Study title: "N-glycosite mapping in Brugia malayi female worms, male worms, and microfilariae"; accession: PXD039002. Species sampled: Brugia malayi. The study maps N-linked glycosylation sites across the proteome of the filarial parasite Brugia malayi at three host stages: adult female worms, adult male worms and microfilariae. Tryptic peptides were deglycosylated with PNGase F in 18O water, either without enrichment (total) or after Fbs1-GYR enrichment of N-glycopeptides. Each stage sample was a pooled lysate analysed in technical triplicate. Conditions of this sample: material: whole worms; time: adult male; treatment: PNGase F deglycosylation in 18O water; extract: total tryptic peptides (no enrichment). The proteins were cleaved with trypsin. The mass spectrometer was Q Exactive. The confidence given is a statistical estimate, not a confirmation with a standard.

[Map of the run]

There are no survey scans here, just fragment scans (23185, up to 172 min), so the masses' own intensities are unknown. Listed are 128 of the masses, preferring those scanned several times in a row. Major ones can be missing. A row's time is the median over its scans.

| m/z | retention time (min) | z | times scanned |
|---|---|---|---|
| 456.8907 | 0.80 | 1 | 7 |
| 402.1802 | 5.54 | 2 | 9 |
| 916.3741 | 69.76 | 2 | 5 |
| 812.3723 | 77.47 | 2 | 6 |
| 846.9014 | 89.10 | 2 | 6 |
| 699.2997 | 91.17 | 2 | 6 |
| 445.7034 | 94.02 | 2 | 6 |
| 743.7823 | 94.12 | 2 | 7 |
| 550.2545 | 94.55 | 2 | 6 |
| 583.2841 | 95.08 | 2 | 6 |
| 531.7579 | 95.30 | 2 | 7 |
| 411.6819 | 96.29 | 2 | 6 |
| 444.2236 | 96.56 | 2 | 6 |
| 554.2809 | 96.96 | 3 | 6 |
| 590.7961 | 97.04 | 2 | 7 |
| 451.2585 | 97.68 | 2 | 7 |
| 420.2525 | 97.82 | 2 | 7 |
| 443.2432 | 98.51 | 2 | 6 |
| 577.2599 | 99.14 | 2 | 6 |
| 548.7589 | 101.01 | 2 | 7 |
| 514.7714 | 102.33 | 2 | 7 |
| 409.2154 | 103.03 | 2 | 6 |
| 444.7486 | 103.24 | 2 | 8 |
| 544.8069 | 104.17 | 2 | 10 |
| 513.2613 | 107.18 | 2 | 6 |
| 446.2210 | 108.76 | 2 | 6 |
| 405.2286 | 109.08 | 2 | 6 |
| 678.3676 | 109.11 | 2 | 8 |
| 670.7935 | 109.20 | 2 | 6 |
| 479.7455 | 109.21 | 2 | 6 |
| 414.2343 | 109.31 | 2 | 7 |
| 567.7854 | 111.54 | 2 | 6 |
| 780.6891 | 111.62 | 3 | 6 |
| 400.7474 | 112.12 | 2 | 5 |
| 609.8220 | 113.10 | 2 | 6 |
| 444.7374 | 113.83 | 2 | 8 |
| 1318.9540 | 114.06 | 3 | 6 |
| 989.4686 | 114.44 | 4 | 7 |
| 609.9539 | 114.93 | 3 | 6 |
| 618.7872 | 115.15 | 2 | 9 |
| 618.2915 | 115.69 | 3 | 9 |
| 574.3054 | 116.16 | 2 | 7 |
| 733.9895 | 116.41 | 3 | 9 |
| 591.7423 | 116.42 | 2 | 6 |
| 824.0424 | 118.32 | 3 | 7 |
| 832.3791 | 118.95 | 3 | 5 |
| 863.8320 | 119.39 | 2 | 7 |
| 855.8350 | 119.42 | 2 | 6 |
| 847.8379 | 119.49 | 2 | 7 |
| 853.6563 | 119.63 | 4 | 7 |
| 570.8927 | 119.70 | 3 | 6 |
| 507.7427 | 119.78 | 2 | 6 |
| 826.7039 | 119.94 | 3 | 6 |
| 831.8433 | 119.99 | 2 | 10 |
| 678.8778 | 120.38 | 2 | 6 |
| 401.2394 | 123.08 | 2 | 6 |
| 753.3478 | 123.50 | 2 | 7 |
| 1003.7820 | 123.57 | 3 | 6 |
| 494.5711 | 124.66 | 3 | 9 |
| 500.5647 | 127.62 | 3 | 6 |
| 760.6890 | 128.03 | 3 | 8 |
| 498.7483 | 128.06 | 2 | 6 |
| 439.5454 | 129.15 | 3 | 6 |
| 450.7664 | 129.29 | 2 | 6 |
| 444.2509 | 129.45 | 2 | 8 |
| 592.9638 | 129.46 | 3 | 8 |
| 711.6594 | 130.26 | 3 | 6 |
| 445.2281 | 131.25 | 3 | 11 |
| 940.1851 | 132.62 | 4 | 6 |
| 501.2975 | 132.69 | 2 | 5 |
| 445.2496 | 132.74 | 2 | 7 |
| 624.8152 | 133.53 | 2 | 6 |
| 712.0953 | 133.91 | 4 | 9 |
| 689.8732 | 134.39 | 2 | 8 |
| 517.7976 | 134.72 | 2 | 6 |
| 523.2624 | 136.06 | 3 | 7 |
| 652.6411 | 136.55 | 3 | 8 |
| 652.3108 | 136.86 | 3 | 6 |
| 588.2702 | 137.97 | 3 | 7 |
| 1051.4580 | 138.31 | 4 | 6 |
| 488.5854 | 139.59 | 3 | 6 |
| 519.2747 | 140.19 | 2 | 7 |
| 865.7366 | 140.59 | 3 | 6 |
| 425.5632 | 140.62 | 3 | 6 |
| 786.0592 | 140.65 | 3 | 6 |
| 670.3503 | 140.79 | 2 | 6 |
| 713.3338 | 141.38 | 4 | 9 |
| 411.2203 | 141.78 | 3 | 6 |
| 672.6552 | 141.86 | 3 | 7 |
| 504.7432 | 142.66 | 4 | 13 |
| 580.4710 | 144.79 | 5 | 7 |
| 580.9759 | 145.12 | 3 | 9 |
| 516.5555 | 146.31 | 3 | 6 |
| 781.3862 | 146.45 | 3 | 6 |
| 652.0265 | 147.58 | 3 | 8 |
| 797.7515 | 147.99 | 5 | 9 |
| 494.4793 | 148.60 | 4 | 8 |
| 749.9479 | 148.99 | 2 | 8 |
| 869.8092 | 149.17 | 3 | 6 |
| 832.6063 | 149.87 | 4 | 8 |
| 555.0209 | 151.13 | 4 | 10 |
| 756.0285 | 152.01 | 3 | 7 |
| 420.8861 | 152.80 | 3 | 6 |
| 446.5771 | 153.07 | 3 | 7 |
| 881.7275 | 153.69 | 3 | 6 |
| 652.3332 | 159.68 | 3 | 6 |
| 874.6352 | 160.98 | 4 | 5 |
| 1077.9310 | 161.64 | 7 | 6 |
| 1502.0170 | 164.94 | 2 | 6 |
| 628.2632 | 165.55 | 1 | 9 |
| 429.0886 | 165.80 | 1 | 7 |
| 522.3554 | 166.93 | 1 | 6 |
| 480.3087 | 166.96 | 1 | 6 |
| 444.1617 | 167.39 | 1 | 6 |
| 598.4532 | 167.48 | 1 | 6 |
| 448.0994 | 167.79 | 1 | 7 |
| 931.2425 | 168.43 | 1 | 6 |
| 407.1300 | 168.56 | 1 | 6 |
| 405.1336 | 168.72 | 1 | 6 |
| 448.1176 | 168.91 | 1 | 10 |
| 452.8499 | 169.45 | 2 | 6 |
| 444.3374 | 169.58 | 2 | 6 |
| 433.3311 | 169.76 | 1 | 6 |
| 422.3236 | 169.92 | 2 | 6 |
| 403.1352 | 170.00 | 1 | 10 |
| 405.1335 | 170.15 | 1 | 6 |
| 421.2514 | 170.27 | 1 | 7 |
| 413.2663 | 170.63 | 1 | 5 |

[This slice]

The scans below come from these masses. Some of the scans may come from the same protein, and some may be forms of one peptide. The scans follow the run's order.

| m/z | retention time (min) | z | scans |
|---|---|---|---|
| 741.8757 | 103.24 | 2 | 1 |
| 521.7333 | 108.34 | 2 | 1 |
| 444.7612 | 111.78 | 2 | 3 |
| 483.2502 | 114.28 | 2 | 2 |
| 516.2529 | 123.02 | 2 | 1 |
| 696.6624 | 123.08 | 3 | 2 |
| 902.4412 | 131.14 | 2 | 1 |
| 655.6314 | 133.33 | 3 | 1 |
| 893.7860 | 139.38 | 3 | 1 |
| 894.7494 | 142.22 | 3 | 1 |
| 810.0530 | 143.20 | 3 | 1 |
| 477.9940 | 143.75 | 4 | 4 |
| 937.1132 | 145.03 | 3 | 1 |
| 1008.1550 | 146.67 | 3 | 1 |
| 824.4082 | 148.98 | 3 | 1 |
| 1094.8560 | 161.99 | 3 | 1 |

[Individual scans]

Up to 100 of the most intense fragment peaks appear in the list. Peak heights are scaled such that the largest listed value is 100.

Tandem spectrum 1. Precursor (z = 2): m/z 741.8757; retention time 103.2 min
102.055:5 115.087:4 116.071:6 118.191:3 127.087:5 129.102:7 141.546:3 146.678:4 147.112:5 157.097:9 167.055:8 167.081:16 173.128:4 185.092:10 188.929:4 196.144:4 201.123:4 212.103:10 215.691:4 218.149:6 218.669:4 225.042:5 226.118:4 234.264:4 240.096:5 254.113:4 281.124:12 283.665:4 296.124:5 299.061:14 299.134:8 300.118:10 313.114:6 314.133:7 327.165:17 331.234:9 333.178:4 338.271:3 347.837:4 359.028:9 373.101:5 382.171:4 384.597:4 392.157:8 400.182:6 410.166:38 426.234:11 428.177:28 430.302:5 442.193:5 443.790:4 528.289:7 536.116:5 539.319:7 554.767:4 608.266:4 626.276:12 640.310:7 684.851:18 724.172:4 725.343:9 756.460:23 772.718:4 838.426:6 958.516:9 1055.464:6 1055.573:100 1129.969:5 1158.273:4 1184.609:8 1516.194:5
Assigned peaks: 147.112 (y1+), 218.149 (y2+), 331.234 (y3+), 430.302 (y4+), 756.460 (y8+), 958.516 (y10+), 1055.573 (y11+), 528.289 (y11++), 1184.609 (y12+), 684.851 (y14++), 212.103 (b3+), 299.134 (b4+), 428.177 (b5+), 129.102 (y1-H2O+), 201.123 (y2-NH3+), 281.124 (b4-H2O+), 410.166 (b5-H2O+), 400.182 (a5+), 157.097 (internal-PS-CO), 167.081 (internal-PS-H2O), 185.092 (internal-PS), 296.124 (internal-PSE-H2O), 300.118 (internal-PSD), 314.133 (internal-PSE), 327.165 (internal-PSAA), 426.234 (internal-PSAAV), 539.319 (internal-PSAAVI), 102.055 (immonium E)
Assignment: GGPSEPSDPSAAVIAK
Confidence: 0.99

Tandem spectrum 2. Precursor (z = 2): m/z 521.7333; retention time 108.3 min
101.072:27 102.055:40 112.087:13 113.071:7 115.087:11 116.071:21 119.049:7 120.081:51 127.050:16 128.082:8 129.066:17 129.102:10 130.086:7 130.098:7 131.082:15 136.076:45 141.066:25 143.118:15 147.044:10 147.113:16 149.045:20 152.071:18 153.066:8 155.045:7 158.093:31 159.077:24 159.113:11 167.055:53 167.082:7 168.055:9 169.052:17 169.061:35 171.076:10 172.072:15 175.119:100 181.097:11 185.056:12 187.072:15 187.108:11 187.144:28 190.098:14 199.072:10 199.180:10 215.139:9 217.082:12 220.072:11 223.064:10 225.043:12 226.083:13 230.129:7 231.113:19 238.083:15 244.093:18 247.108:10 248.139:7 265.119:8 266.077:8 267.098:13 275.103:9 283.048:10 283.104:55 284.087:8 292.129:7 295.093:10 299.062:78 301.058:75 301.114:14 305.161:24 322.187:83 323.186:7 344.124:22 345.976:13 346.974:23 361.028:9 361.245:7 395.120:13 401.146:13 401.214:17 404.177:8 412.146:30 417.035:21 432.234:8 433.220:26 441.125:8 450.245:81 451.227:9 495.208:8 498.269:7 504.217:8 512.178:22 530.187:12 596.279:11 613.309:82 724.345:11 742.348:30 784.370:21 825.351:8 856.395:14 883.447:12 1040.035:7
Assigned peaks: 175.119 (y1+), 322.187 (y2+), 450.245 (y3+), 613.309 (y4+), 742.348 (y5+), 856.395 (y6+), 187.072 (b2+), 301.114 (b3+), 158.093 (y1-NH3+), 305.161 (y2-NH3+), 432.234 (y3-H2O+), 433.220 (y3-NH3+), 596.279 (y4-NH3+), 724.345 (y5-H2O+), 169.061 (b2-H2O+), 283.104 (b3-H2O+), 284.087 (b3-NH3+), 412.146 (b4-H2O+), 102.055 (a1+), 159.077 (a2+), 172.072 (internal-GN), 226.083 (internal-NE-H2O), 244.093 (internal-NE), 292.129 (internal-YQ), 101.072 (immonium Q), 112.087 (immonium R-NH3), 120.081 (immonium F), 136.076 (immonium Y)
Assignment: EGNEYQFR
Confidence: 0.99

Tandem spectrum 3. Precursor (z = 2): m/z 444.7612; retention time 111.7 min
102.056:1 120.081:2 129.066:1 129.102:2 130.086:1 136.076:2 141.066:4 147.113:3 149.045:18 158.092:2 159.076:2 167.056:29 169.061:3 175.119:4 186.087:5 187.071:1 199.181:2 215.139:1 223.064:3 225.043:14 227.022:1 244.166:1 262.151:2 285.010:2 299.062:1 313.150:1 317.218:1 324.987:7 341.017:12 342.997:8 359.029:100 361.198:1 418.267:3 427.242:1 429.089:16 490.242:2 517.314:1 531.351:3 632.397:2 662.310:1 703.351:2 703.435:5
Assigned peaks: 147.113 (y1+), 317.218 (y3+), 418.267 (y4+), 531.351 (y5+), 632.397 (y6+), 703.435 (y7+), 186.087 (b2+), 129.102 (y1-H2O+), 130.086 (y1-NH3+), 169.061 (b2-NH3+), 158.092 (a2+)
Assignment: ANATITGLK
Confidence: 0.90

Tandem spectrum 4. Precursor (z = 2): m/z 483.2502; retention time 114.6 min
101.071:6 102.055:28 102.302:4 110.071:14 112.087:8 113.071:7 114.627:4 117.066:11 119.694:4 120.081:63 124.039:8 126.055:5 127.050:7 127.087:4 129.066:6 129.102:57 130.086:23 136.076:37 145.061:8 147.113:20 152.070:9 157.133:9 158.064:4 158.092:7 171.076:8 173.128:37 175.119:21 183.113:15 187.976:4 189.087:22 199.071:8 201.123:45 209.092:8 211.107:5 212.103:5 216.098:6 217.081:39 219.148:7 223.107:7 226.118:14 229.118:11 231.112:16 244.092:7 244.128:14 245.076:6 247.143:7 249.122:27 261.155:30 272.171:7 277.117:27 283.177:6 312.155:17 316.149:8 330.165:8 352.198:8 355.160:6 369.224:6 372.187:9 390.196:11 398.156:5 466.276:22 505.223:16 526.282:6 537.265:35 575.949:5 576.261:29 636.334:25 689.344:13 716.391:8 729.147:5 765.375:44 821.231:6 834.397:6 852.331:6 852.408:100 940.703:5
Assigned peaks: 147.113 (y1+), 261.155 (y2+), 390.196 (y3+), 537.265 (y4+), 636.334 (y5+), 765.375 (y6+), 852.408 (y7+), 201.123 (b2+), 330.165 (b3+), 129.102 (y1-H2O+), 130.086 (y1-NH3+), 244.128 (y2-NH3+), 372.187 (y3-H2O+), 834.397 (y7-H2O+), 183.113 (b2-H2O+), 312.155 (b3-H2O+), 173.128 (a2+), 189.087 (internal-SE-CO), 199.071 (internal-SE-H2O), 211.107 (internal-EV-H2O), 216.098 (internal-EN-CO), 217.081 (internal-SE), 219.148 (internal-VF-CO), 229.118 (internal-EV), 244.092 (internal-EN), 247.143 (internal-VF), 249.122 (internal-FE-CO), 277.117 (internal-FE), 316.149 (internal-SEV), 102.055 (immonium E), 120.081 (immonium F)
Assignment: ISEVFENK
Confidence: 0.99

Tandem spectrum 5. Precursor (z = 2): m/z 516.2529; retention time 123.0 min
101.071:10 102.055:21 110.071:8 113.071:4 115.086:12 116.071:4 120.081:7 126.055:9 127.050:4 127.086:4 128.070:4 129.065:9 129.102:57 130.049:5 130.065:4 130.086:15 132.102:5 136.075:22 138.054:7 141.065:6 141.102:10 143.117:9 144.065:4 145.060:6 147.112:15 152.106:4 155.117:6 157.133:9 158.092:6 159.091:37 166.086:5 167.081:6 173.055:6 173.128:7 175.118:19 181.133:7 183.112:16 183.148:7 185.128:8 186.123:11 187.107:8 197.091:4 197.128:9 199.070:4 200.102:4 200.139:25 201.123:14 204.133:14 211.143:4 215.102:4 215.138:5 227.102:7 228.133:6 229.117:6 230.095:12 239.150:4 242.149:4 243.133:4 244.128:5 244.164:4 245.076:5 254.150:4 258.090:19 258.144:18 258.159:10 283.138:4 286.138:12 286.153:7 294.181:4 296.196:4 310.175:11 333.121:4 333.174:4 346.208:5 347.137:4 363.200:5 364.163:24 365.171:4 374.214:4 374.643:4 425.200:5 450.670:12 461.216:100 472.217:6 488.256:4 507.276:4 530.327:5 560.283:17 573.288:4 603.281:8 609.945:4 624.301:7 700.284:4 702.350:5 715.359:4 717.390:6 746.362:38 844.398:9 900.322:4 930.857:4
Assigned peaks: 147.112 (y1+), 204.133 (y2+), 364.163 (y3+), 461.216 (y4+), 560.283 (y5+), 746.362 (y6+), 173.055 (b2+), 286.138 (b3+), 472.217 (b4+), 129.102 (y1-H2O+), 130.086 (y1-NH3+), 186.123 (y2-H2O+), 187.107 (y2-NH3+), 347.137 (y3-NH3+), 365.171 (y6-NH3++), 145.060 (a2+), 258.144 (a3+), 159.091 (immonium W)
Assignment: DGIWVPC[Carbamidomethyl]GK
Confidence: 0.99

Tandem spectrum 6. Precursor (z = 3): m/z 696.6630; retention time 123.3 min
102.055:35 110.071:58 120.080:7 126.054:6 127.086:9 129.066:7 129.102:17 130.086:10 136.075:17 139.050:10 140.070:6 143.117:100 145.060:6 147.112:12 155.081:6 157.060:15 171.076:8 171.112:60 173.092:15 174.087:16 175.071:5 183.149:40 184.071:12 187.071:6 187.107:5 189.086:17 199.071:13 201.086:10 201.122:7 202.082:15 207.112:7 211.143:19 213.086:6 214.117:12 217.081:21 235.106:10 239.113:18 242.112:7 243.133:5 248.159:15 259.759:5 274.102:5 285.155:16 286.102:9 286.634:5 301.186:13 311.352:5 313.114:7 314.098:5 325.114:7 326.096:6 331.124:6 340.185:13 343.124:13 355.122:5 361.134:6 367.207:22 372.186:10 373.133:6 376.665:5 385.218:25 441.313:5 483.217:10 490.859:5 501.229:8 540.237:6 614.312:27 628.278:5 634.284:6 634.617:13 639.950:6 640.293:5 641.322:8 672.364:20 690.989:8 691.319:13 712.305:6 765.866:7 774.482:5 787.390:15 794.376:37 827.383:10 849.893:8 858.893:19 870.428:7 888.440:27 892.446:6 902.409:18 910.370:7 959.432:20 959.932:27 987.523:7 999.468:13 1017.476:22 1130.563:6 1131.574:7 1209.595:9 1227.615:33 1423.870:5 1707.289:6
Assigned peaks: 147.112 (y1+), 248.159 (y2+), 385.218 (y3+), 672.364 (y6+), 787.390 (y7+), 888.440 (y8+), 1017.476 (y9+), 1130.563 (y10+), 1227.615 (y11+), 614.312 (y11++), 765.866 (y14++), 794.376 (y15++), 858.893 (y16++), 902.409 (y17++), 959.432 (y18++), 171.112 (b2+), 285.155 (b3+), 372.186 (b4+), 501.229 (b5+), 129.102 (y1-H2O+), 130.086 (y1-NH3+), 367.207 (y3-H2O+), 870.428 (y8-H2O+), 999.468 (y9-H2O+), 1209.595 (y11-H2O+), 849.893 (y16-H2O++), 483.217 (b5-H2O+), 540.237 (b6-H2O+), 143.117 (a2+), 690.989 (precursor-NH3+++), 145.060 (internal-GS), 157.060 (internal-SS-H2O), 174.087 (internal-NS-CO), 175.071 (internal-SS), 183.149 (internal-PL-CO), 184.071 (internal-NS-H2O), 187.071 (internal-EG), 189.086 (internal-SE-CO), 199.071 (internal-SE-H2O), 201.122 (internal-SI), 202.082 (internal-NS), 211.143 (internal-PL), 214.117 (internal-VN), 217.081 (internal-SE), 239.113 (internal-HT), 243.133 (internal-LE), 274.102 (internal-SEG), 313.114 (internal-NSE-H2O), 331.124 (internal-NSE), 340.185 (internal-EPL), 361.134 (internal-SEGS), 102.055 (immonium E), 110.071 (immonium H), 691.319 (precursor-NH3+++ M+1), 959.932 (y18++ M+1), 1131.574 (y10+ M+1)
Assignment: AVNSEGSSEPLETDSSIHTK
Confidence: 0.99

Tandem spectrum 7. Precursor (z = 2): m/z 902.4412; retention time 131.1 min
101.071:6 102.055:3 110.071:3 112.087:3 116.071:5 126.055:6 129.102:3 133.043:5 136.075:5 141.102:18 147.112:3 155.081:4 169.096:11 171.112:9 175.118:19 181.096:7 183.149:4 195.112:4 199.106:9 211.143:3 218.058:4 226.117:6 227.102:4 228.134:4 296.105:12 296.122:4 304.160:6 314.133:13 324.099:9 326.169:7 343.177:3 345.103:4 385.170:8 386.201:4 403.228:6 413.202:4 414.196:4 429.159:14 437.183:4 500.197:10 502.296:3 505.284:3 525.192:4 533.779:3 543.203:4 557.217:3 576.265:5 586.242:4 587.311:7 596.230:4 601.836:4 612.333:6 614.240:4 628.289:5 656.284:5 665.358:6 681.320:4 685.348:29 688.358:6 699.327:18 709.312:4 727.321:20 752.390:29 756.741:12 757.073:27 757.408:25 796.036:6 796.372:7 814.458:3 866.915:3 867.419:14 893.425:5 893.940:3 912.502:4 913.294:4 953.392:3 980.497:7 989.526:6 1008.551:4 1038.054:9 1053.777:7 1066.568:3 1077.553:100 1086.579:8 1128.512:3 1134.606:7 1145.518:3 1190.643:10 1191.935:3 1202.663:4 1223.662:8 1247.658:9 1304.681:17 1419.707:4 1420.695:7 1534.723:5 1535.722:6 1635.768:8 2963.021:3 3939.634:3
Assigned peaks: 175.118 (y1+), 304.160 (y2+), 403.228 (y3+), 502.296 (y4+), 665.358 (y5+), 752.390 (y6+), 867.419 (y7+), 980.497 (y8+), 1077.553 (y9+), 1190.643 (y10+), 1247.658 (y11+), 1304.681 (y12+), 1419.707 (y13+), 1534.723 (y14+), 1635.768 (y15+), 866.915 (y16++), 169.096 (b2+), 385.170 (b4+), 500.197 (b5+), 557.217 (b6+), 614.240 (b7+), 727.321 (b8+), 386.201 (y3-NH3+), 587.311 (y10-NH3++), 596.230 (b7-H2O+), 709.312 (b8-H2O+), 141.102 (a2+), 586.242 (a7+), 699.327 (a8+), 893.425 (precursor-H2O++), 171.112 (internal-GL), 181.096 (internal-PT-H2O), 183.149 (internal-LP-CO), 199.106 (internal-PT), 211.143 (internal-LP), 228.134 (internal-GGL), 296.122 (internal-PTD-H2O), 314.133 (internal-PTD), 326.169 (internal-PID), 345.103 (internal-DDGG), 413.202 (internal-PIDS), 429.159 (internal-PTDD), 543.203 (internal-PTDDGG), 576.265 (internal-PIDSY), 102.055 (immonium E), 112.087 (immonium R-NH3), 136.075 (immonium Y), 1535.722 (y14+ M+1)
Assignment: APTDDGGLPIDSYVVER
Confidence: 0.99

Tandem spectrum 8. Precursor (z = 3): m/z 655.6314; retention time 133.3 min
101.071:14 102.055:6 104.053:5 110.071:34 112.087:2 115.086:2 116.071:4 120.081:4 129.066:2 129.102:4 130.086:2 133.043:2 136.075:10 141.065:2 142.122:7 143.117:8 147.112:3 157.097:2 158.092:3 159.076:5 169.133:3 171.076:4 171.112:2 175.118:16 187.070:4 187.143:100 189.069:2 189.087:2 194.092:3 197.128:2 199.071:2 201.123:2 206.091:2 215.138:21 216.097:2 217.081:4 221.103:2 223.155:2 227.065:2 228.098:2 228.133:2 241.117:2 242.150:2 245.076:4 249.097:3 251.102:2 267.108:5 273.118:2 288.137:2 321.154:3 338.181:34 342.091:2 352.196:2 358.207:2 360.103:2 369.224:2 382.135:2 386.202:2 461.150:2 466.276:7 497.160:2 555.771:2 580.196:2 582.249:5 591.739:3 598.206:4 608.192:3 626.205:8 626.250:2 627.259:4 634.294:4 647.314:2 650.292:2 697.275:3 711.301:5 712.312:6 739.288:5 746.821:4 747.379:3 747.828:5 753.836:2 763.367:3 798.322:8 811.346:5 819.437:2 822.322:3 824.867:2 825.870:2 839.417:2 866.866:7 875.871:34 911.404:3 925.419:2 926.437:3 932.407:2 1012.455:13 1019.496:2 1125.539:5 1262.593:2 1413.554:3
Assigned peaks: 175.118 (y1+), 338.181 (y2+), 582.249 (y4+), 697.275 (y5+), 798.322 (y6+), 911.404 (y7+), 1012.455 (y8+), 1125.539 (y9+), 1262.593 (y10+), 753.836 (y12++), 811.346 (y13++), 875.871 (y14++), 932.407 (y15++), 215.138 (b2+), 158.092 (y1-NH3+), 321.154 (y2-NH3+), 866.866 (y14-H2O++), 197.128 (b2-H2O+), 822.322 (b7-H2O+), 747.828 (b13-H2O++), 187.143 (a2+), 189.087 (internal-TD-CO), 199.071 (internal-TD-H2O), 217.081 (internal-TD), 227.065 (internal-ED-H2O), 245.076 (internal-ED), 249.097 (internal-EH-H2O), 267.108 (internal-EH), 342.091 (internal-EDD-H2O), 352.196 (internal-HIT), 360.103 (internal-EDD), 382.135 (internal-DEH), 461.150 (internal-TDED), 497.160 (internal-DDEH), 102.055 (immonium E), 110.071 (immonium H), 112.087 (immonium R-NH3), 136.075 (immonium Y)
Assignment: TIEDDEHITITDEDYR
Confidence: 0.99

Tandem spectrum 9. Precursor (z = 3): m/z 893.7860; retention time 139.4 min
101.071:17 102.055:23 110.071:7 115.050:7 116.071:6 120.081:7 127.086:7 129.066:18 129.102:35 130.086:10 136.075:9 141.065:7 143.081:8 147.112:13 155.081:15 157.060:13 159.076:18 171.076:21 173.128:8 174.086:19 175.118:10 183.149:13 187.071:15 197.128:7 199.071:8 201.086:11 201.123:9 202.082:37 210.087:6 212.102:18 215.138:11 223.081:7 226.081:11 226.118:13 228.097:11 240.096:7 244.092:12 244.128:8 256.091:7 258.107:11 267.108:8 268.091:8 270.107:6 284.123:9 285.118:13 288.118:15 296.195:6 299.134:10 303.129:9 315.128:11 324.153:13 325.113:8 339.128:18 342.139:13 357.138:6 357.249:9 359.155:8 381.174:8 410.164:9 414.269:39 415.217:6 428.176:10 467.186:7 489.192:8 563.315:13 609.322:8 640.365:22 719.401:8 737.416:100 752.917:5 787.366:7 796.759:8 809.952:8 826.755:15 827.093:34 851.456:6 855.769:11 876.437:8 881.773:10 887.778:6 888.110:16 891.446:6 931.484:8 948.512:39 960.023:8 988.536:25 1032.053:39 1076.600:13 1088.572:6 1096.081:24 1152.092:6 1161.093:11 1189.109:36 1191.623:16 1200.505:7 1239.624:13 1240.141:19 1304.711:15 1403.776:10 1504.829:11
Assigned peaks: 147.112 (y1+), 357.249 (y3+), 414.269 (y4+), 640.365 (y6+), 737.416 (y7+), 851.456 (y8+), 948.512 (y9+), 1076.600 (y10+), 1191.623 (y11+), 1304.711 (y12+), 1403.776 (y13+), 1504.829 (y14+), 752.917 (y14++), 960.023 (y18++), 988.536 (y19++), 1032.053 (y20++), 1096.081 (y21++), 1189.109 (y23++), 1239.624 (y24++), 826.755 (y24+++), 855.769 (y25+++), 202.082 (b2+), 303.129 (b3+), 489.192 (b5+), 129.102 (y1-H2O+), 130.086 (y1-NH3+), 719.401 (y7-H2O+), 931.484 (y9-NH3+), 1152.092 (y22-NH3++), 285.118 (b3-H2O+), 342.139 (b4-H2O+), 174.086 (a2+), 887.778 (precursor-H2O+++), 888.110 (precursor-NH3+++), 127.086 (internal-GP-CO), 141.065 (internal-TG-H2O), 155.081 (internal-GP), 159.076 (internal-TG), 173.128 (internal-TV-CO), 187.071 (internal-GE), 197.128 (internal-LT-H2O), 201.086 (internal-AE), 201.123 (internal-TV), 212.102 (internal-PN), 215.138 (internal-LT), 240.096 (internal-EQ-H2O), 244.128 (internal-DK), 258.107 (internal-EQ), 270.107 (internal-TGE-H2O), 284.123 (internal-PEG), 288.118 (internal-TGE), 315.128 (internal-GEQ), 324.153 (internal-PPE), 359.155 (internal-GTAE), 381.174 (internal-PPEG), 415.217 (internal-TAEL), 101.071 (immonium Q), 102.055 (immonium E), 827.093 (y24+++ M+1)
Assignment: NSTGEQSGTAELTVLDKPNPPEGPLK
Confidence: 0.99

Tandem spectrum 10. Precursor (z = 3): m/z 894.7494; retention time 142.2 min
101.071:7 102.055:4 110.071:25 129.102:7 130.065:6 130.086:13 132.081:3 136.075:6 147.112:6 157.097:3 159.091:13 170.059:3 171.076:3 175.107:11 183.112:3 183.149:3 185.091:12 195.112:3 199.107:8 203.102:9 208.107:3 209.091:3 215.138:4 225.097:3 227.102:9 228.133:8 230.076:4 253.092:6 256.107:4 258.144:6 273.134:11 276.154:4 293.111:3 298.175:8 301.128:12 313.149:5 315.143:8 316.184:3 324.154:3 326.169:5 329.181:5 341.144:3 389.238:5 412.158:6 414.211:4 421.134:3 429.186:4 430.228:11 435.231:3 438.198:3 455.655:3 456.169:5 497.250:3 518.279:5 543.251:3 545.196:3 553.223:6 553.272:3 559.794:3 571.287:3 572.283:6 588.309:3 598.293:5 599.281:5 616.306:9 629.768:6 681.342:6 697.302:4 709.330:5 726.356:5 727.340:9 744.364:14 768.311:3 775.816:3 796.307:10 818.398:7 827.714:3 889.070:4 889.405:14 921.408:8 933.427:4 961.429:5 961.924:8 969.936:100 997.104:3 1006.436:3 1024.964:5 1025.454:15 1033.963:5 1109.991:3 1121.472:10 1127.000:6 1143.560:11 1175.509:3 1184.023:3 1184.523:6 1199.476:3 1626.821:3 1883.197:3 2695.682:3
Assigned peaks: 147.112 (y1+), 276.154 (y2+), 389.238 (y3+), 518.279 (y4+), 681.342 (y5+), 818.398 (y6+), 933.427 (y7+), 1143.560 (y9+), 572.283 (y9++), 921.408 (y16++), 969.936 (y17++), 1033.963 (y18++), 1127.000 (y19++), 1184.023 (y20++), 203.102 (b2+), 316.184 (b3+), 430.228 (b4+), 616.306 (b5+), 744.364 (b6+), 129.102 (y1-H2O+), 130.086 (y1-NH3+), 258.144 (y2-H2O+), 130.065 (y2-NH3++), 961.429 (y17-NH3++), 1024.964 (y18-H2O++), 1025.454 (y18-NH3++), 1175.509 (y20-NH3++), 185.091 (b2-H2O+), 298.175 (b3-H2O+), 598.293 (b5-H2O+), 599.281 (b5-NH3+), 726.356 (b6-H2O+), 727.340 (b6-NH3+), 175.107 (a2+), 588.309 (a5+), 889.070 (precursor-NH3+++), 195.112 (internal-PP), 199.107 (internal-PE-CO), 209.091 (internal-PE-H2O), 215.138 (internal-TL), 225.097 (internal-DH-CO), 227.102 (internal-PE), 228.133 (internal-LN), 230.076 (internal-ND), 253.092 (internal-DH), 273.134 (internal-NW-CO), 293.111 (internal-YE), 301.128 (internal-NW), 315.143 (internal-WQ), 324.154 (internal-PPE), 326.169 (internal-PID), 329.181 (internal-TLN), 341.144 (internal-PEN), 414.211 (internal-LNW), 429.186 (internal-NWQ), 438.198 (internal-PPEN), 456.169 (internal-PEND), 543.251 (internal-HYEL), 545.196 (internal-DHYE), 553.223 (internal-PPEND), 101.071 (immonium Q), 102.055 (immonium E), 110.071 (immonium H), 136.075 (immonium Y), 159.091 (immonium W), 961.924 (y17-NH3++ M+1), 1184.523 (y20++ M+1)
Assignment: TTLNWQPPENDGGEPIDHYELEK
Confidence: 0.99

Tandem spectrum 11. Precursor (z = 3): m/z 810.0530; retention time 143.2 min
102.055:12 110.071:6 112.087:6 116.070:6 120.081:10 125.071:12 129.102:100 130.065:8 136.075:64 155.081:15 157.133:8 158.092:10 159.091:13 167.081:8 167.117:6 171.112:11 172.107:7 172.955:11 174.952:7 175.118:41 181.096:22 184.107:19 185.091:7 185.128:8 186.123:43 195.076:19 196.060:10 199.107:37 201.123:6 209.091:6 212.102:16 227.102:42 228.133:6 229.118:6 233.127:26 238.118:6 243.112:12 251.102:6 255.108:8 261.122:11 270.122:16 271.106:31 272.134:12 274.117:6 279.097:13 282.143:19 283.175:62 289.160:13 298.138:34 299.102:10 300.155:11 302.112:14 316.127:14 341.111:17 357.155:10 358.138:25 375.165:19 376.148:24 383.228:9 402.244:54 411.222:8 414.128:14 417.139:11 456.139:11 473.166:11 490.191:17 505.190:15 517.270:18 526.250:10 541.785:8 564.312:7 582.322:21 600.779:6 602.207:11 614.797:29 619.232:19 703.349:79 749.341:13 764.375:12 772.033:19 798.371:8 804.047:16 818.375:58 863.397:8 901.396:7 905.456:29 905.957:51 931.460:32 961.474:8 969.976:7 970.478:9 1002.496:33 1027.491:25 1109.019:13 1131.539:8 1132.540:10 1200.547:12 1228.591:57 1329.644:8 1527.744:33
Assigned peaks: 175.118 (y1+), 289.160 (y2+), 402.244 (y3+), 517.270 (y4+), 703.349 (y5+), 818.375 (y6+), 931.460 (y7+), 1002.496 (y8+), 1131.539 (y9+), 1228.591 (y10+), 614.797 (y10++), 1329.644 (y11+), 1527.744 (y13+), 764.375 (y13++), 905.456 (y16++), 969.976 (y17++), 1027.491 (y18++), 1109.019 (y19++), 772.033 (y20+++), 212.102 (b2+), 375.165 (b3+), 490.191 (b4+), 619.232 (b5+), 901.396 (b8+), 1200.547 (b11+), 600.779 (b11++), 749.341 (b14++), 863.397 (b16++), 158.092 (y1-NH3+), 272.134 (y2-NH3+), 195.076 (b2-NH3+), 357.155 (b3-H2O+), 358.138 (b3-NH3+), 473.166 (b4-NH3+), 602.207 (b5-NH3+), 184.107 (a2+), 804.047 (precursor-H2O+++), 155.081 (internal-PG), 157.133 (internal-AI-CO), 171.112 (internal-PT-CO), 181.096 (internal-PT-H2O), 185.128 (internal-AI), 186.123 (internal-GK), 199.107 (internal-PT), 201.123 (internal-ID-CO), 209.091 (internal-EP-H2O), 227.102 (internal-EP), 228.133 (internal-IN), 229.118 (internal-ID), 233.127 (internal-PY-CO), 251.102 (internal-YD-CO), 261.122 (internal-PY), 274.117 (internal-DW-CO), 279.097 (internal-YD), 282.143 (internal-PTT-H2O), 283.175 (internal-PGK), 298.138 (internal-PEA), 300.155 (internal-PTT), 302.112 (internal-DW), 376.148 (internal-PYD), 411.222 (internal-PEAI), 417.139 (internal-DWD), 505.190 (internal-PYDE), 526.250 (internal-PTTPE), 582.322 (internal-PGKPTT), 102.055 (immonium E), 112.087 (immonium R-NH3), 136.075 (immonium Y), 159.091 (immonium W), 905.957 (y16++ M+1), 970.478 (y17++ M+1), 1132.540 (y9+ M+1)
Assignment: NPYDEPGKPTTPEAIDWDINR
Confidence: 0.99

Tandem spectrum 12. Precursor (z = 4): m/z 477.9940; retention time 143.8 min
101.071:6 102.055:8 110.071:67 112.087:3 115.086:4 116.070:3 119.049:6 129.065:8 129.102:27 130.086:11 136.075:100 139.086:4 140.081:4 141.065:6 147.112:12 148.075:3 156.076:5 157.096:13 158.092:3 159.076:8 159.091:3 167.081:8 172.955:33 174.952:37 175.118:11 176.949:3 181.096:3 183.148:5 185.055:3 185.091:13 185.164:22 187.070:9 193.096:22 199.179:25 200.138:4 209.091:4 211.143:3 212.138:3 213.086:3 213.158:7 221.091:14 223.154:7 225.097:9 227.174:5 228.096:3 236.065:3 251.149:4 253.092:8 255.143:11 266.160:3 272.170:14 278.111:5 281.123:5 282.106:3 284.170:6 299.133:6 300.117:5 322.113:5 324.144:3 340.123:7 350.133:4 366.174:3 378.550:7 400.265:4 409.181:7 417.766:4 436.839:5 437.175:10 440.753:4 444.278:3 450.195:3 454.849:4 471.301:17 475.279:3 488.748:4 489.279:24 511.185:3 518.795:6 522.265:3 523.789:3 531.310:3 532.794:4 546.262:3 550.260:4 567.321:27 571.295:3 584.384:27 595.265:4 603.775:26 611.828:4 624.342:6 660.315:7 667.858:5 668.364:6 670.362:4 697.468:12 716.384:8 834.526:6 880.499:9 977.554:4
Assigned peaks: 175.118 (y1+), 272.170 (y2+), 400.265 (y3+), 471.301 (y4+), 584.384 (y5+), 697.468 (y6+), 834.526 (y7+), 417.766 (y7++), 475.279 (y8++), 518.795 (y9++), 567.321 (y10++), 378.550 (y10+++), 624.342 (y11++), 667.858 (y12++), 716.384 (y13++), 129.065 (b2+), 158.092 (y1-NH3+), 255.143 (y2-NH3+), 101.071 (a2+), 278.111 (internal-GYG), 281.123 (internal-PSN-H2O), 282.106 (internal-PSD-H2O), 299.133 (internal-PSN), 300.117 (internal-PSD), 322.113 (internal-SDH-H2O), 340.123 (internal-SDH), 350.133 (internal-YGE), 366.174 (internal-DHI), 437.175 (internal-PSDH), 550.260 (internal-PSDHI), 102.055 (immonium E), 110.071 (immonium H), 112.087 (immonium R-NH3), 136.075 (immonium Y), 668.364 (y12++ M+1)
Assignment: AGYGEPSNPSDHIIAKPR
Confidence: 0.99
Further peaks fit a co-eluting peptide: VIASSPPIVTWHK/3 at m/z 478.94, with 147.112 (y1+), 213.158 (b2+), 284.170 (y2+), 571.295 (y4+), 670.362 (y5+), 880.499 (y7+), 977.554 (y8+)

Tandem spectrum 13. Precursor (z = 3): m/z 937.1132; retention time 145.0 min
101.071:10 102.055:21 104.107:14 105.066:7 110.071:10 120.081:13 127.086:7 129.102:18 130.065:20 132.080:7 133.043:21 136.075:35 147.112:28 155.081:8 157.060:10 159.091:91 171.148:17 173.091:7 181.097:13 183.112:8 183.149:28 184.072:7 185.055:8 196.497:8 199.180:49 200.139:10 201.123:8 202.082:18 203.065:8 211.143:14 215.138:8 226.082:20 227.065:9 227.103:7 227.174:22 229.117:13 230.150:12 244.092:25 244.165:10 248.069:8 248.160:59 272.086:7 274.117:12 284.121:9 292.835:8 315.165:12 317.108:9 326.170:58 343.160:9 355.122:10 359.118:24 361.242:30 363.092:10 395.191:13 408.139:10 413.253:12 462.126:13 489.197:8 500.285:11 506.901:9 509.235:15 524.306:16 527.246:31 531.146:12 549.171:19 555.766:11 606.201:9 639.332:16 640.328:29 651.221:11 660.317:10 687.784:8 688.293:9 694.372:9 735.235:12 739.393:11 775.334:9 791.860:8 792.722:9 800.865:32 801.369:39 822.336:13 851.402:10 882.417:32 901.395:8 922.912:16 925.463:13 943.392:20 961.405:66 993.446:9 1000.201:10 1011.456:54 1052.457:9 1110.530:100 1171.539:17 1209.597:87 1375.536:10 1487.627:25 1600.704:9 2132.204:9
Assigned peaks: 147.112 (y1+), 248.160 (y2+), 361.242 (y3+), 524.306 (y4+), 639.332 (y5+), 882.417 (y7+), 1011.456 (y8+), 1110.530 (y9+), 555.766 (y9++), 1209.597 (y10+), 227.174 (b2+), 413.253 (b3+), 500.285 (b4+), 660.317 (b5+), 775.334 (b6+), 961.405 (b8+), 1171.539 (b10+), 1487.627 (b13+), 129.102 (y1-H2O+), 230.150 (y2-H2O+), 993.446 (y8-H2O+), 943.392 (b8-H2O+), 199.180 (a2+), 183.149 (internal-PL-CO), 184.072 (internal-SN-H2O), 185.055 (internal-DS-H2O), 201.123 (internal-LD-CO), 202.082 (internal-SN), 203.065 (internal-DS), 211.143 (internal-PL), 215.138 (internal-IT), 226.082 (internal-EN-H2O), 227.103 (internal-EP), 229.117 (internal-LD), 244.092 (internal-EN), 248.069 (internal-SC[Carbamidomethyl]), 274.117 (internal-WS), 284.121 (internal-GEP), 315.165 (internal-SNI), 317.108 (internal-DSN), 326.170 (internal-PLD), 343.160 (internal-VEN), 359.118 (internal-NED), 363.092 (internal-SC[Carbamidomethyl]D), 408.139 (internal-EDY), 462.126 (internal-C[Carbamidomethyl]DGE), 527.246 (internal-PLDSN), 549.171 (internal-WSC[Carbamidomethyl]D), 640.328 (internal-PLDSNI), 102.055 (immonium E), 133.043 (immonium C(cam)), 136.075 (immonium Y), 159.091 (immonium W)
Assignment: IIWSC[Carbamidomethyl]DGEPLDSNIVVENEDYITK
Confidence: 0.99

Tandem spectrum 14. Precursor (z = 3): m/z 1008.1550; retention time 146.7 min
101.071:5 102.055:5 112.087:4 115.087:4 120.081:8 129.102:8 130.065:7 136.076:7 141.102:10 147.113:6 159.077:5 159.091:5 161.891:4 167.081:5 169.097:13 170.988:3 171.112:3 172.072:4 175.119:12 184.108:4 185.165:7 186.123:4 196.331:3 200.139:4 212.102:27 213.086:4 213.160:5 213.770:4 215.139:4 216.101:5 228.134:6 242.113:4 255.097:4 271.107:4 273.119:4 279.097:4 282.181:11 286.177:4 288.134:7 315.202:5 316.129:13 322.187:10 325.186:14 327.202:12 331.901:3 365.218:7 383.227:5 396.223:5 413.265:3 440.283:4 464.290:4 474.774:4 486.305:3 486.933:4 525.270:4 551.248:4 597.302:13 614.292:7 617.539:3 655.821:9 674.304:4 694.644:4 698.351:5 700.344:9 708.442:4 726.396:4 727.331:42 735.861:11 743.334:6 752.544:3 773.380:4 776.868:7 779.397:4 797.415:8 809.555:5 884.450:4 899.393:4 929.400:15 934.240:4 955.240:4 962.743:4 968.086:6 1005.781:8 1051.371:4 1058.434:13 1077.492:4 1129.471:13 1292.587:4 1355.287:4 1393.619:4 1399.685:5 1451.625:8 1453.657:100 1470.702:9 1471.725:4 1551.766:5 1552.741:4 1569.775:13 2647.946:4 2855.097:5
Assigned peaks: 175.119 (y1+), 322.187 (y2+), 614.292 (y4+), 743.334 (y5+), 929.400 (y7+), 1058.434 (y8+), 1129.471 (y9+), 1453.657 (y12+), 727.331 (y12++), 776.868 (y13++), 316.129 (b2+), 597.302 (b5+), 698.351 (b6+), 797.415 (b7+), 884.450 (b8+), 1399.685 (b14+), 1569.775 (b16+), 1551.766 (b16-H2O+), 288.134 (a2+), 141.102 (internal-PA-CO), 169.097 (internal-PA), 171.112 (internal-AV), 184.108 (internal-PN-CO), 200.139 (internal-NL-CO), 212.102 (internal-PN), 215.139 (internal-LT), 228.134 (internal-NL), 273.119 (internal-SGQ), 282.181 (internal-PAL), 286.177 (internal-ALT), 325.186 (internal-PNL), 383.227 (internal-PALT), 396.223 (internal-PNLA), 525.270 (internal-PNLAE), 101.071 (immonium Q), 102.055 (immonium E), 112.087 (immonium R-NH3), 120.081 (immonium F), 136.076 (immonium Y), 159.091 (immonium W)
Assignment: WEPALTVSGQSTAAAVPNLAEGEEYEFR
Confidence: 0.99

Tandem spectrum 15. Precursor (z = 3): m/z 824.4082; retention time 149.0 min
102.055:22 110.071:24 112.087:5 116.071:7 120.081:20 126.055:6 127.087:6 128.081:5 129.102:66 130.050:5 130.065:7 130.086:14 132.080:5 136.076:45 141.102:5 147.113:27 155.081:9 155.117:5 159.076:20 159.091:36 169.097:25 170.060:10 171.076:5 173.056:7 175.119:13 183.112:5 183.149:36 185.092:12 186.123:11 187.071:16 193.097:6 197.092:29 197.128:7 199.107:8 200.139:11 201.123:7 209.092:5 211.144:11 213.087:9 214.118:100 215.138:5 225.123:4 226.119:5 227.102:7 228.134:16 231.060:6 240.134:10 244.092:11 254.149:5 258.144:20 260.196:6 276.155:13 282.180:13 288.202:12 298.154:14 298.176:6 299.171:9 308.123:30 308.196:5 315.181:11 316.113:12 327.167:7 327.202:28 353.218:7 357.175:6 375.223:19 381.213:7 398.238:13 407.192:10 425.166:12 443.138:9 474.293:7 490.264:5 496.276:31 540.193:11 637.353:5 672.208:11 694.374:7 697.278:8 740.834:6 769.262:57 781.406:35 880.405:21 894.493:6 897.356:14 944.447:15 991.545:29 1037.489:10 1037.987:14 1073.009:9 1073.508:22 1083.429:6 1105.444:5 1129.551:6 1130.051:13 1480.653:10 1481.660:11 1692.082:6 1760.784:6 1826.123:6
Assigned peaks: 147.113 (y1+), 276.155 (y2+), 375.223 (y3+), 474.293 (y4+), 637.353 (y5+), 694.374 (y6+), 781.406 (y7+), 894.493 (y8+), 991.545 (y9+), 496.276 (y9++), 880.405 (y17++), 944.447 (y18++), 1037.489 (y19++), 1073.009 (y20++), 1129.551 (y21++), 214.118 (b2+), 327.202 (b3+), 398.238 (b4+), 740.834 (b14++), 129.102 (y1-H2O+), 130.086 (y1-NH3+), 258.144 (y2-H2O+), 197.092 (b2-NH3+), 381.213 (b4-NH3+), 186.123 (a2+), 173.056 (internal-DG), 183.112 (internal-IS-H2O), 183.149 (internal-PI-CO), 185.092 (internal-PD-CO), 200.139 (internal-NL-CO), 201.123 (internal-IS), 211.144 (internal-PI), 213.087 (internal-PD), 228.134 (internal-NL), 231.060 (internal-DD), 298.176 (internal-PIS), 299.171 (internal-NLA), 308.123 (internal-SGY), 315.181 (internal-WK), 407.192 (internal-SGYV), 425.166 (internal-PPDD), 443.138 (internal-PDDD), 540.193 (internal-PPDDD), 102.055 (immonium E), 136.076 (immonium Y), 159.091 (immonium W), 1037.987 (y19++ M+1), 1073.508 (y20++ M+1), 1130.051 (y21++ M+1)
Assignment: VNLAWKPPDDDGGDPISGYVVEK
Confidence: 0.99

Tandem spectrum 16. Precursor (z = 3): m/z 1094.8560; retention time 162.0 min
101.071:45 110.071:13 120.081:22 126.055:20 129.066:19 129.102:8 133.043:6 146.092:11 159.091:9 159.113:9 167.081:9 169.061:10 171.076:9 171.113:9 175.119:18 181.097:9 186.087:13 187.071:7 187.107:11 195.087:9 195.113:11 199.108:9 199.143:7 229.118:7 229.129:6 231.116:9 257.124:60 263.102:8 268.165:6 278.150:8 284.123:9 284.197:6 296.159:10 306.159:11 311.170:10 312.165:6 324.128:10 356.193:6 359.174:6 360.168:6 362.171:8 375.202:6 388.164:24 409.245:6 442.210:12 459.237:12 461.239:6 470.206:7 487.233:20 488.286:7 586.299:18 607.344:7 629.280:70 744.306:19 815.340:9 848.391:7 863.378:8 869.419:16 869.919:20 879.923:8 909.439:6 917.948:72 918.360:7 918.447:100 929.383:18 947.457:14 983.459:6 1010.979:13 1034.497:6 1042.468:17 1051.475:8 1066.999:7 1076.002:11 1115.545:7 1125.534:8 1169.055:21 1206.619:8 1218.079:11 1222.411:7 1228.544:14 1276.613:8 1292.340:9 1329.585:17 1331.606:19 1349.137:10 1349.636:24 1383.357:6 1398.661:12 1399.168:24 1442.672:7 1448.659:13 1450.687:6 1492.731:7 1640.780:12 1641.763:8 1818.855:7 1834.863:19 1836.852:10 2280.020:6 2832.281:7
Assigned peaks: 175.119 (y1+), 306.159 (y2+), 629.280 (y5+), 744.306 (y6+), 815.340 (y7+), 929.383 (y8+), 1042.468 (y9+), 1228.544 (y10+), 1329.585 (y11+), 1442.672 (y12+), 1640.780 (y14+), 869.419 (y15++), 1834.863 (y16+), 917.948 (y16++), 1010.979 (y18++), 1218.079 (y22++), 1349.137 (y24++), 1398.661 (y25++), 129.066 (b2+), 257.124 (b3+), 388.164 (b4+), 487.233 (b5+), 586.299 (b6+), 848.391 (b8+), 947.457 (b9+), 1034.497 (b10+), 1448.659 (b14+), 909.439 (y16-NH3++), 1066.999 (y19-NH3++), 470.206 (b5-NH3+), 1115.545 (b11-H2O+), 101.071 (a2+), 229.129 (a3+), 360.168 (a4+), 459.237 (a5+), 1641.763 (precursor++), 159.113 (internal-VS-CO), 169.061 (internal-EG-H2O), 171.113 (internal-PT-CO), 181.097 (internal-PT-H2O), 186.087 (internal-GQ), 187.071 (internal-EG), 187.107 (internal-VS), 195.087 (internal-GH), 195.113 (internal-PP), 199.108 (internal-PT), 199.143 (internal-VV), 229.118 (internal-VE), 231.116 (internal-MV), 263.102 (internal-FD), 278.150 (internal-PPT-H2O), 284.123 (internal-GEP), 296.159 (internal-PPT), 324.128 (internal-GHE), 359.174 (internal-QMV), 362.171 (internal-VFD), 409.245 (internal-PPTI), 461.239 (internal-VVFD), 607.344 (internal-PPPTIT), 110.071 (immonium H), 120.081 (immonium F), 159.091 (immonium W), 869.919 (y15++ M+1), 918.447 (y16++ M+1), 1349.636 (y24++ M+1), 1399.168 (y25++ M+1)
Assignment: AGQMVVFDVSVEGEPPPTITWINAN[Deamidated]GHEMR
Confidence: 0.99

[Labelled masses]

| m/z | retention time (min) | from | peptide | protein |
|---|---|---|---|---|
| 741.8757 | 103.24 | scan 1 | GGPSEPSDPSAAVIAK | bma-unc-22 |
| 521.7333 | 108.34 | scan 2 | EGNEYQFR | bma-unc-22 |
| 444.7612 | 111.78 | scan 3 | ANATITGLK | bma-unc-22 |
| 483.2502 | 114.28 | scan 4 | ISEVFENK | bma-unc-22 |
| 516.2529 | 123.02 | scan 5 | DGIWVPC[Carbamidomethyl]GK | bma-unc-22 |
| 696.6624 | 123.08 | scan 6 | AVNSEGSSEPLETDSSIHTK | bma-unc-22 |
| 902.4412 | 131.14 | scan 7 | APTDDGGLPIDSYVVER | bma-unc-22 |
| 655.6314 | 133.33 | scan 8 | TIEDDEHITITDEDYR | bma-unc-22 |
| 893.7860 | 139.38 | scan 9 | NSTGEQSGTAELTVLDKPNPPEGPLK | bma-unc-22 |
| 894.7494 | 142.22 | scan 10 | TTLNWQPPENDGGEPIDHYELEK | bma-unc-22 |
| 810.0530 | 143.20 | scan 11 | NPYDEPGKPTTPEAIDWDINR | bma-unc-22 |
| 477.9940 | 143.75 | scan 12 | AGYGEPSNPSDHIIAKPR | bma-unc-22 |
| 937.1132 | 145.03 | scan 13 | IIWSC[Carbamidomethyl]DGEPLDSNIVVENEDYITK | bma-unc-22 |
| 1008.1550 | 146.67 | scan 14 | WEPALTVSGQSTAAAVPNLAEGEEYEFR | bma-unc-22 |
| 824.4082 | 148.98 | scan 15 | VNLAWKPPDDDGGDPISGYVVEK | bma-unc-22 |
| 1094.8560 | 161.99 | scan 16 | AGQMVVFDVSVEGEPPPTITWINAN[Deamidated]GHEMR | bma-unc-22 |

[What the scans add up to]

- Scans 1, 2, 3, 4, 5, 6, 7, 8, 9, 10, 11, 12, 13, 14, 15 and 16: 16 peptides of non-specific serine/threonine protein kinase (bma-unc-22, A0A0K0JSP5). These scans cover residues 1648-1664, 1770-1803, 1882-1925, 2028-2043, 2261-2278, 2314-2337, 2391-2413, 2418-2426, 2449-2468, 2519-2546, 2553-2568, 2588-2617 and 2692-2708 of its 6796 residues.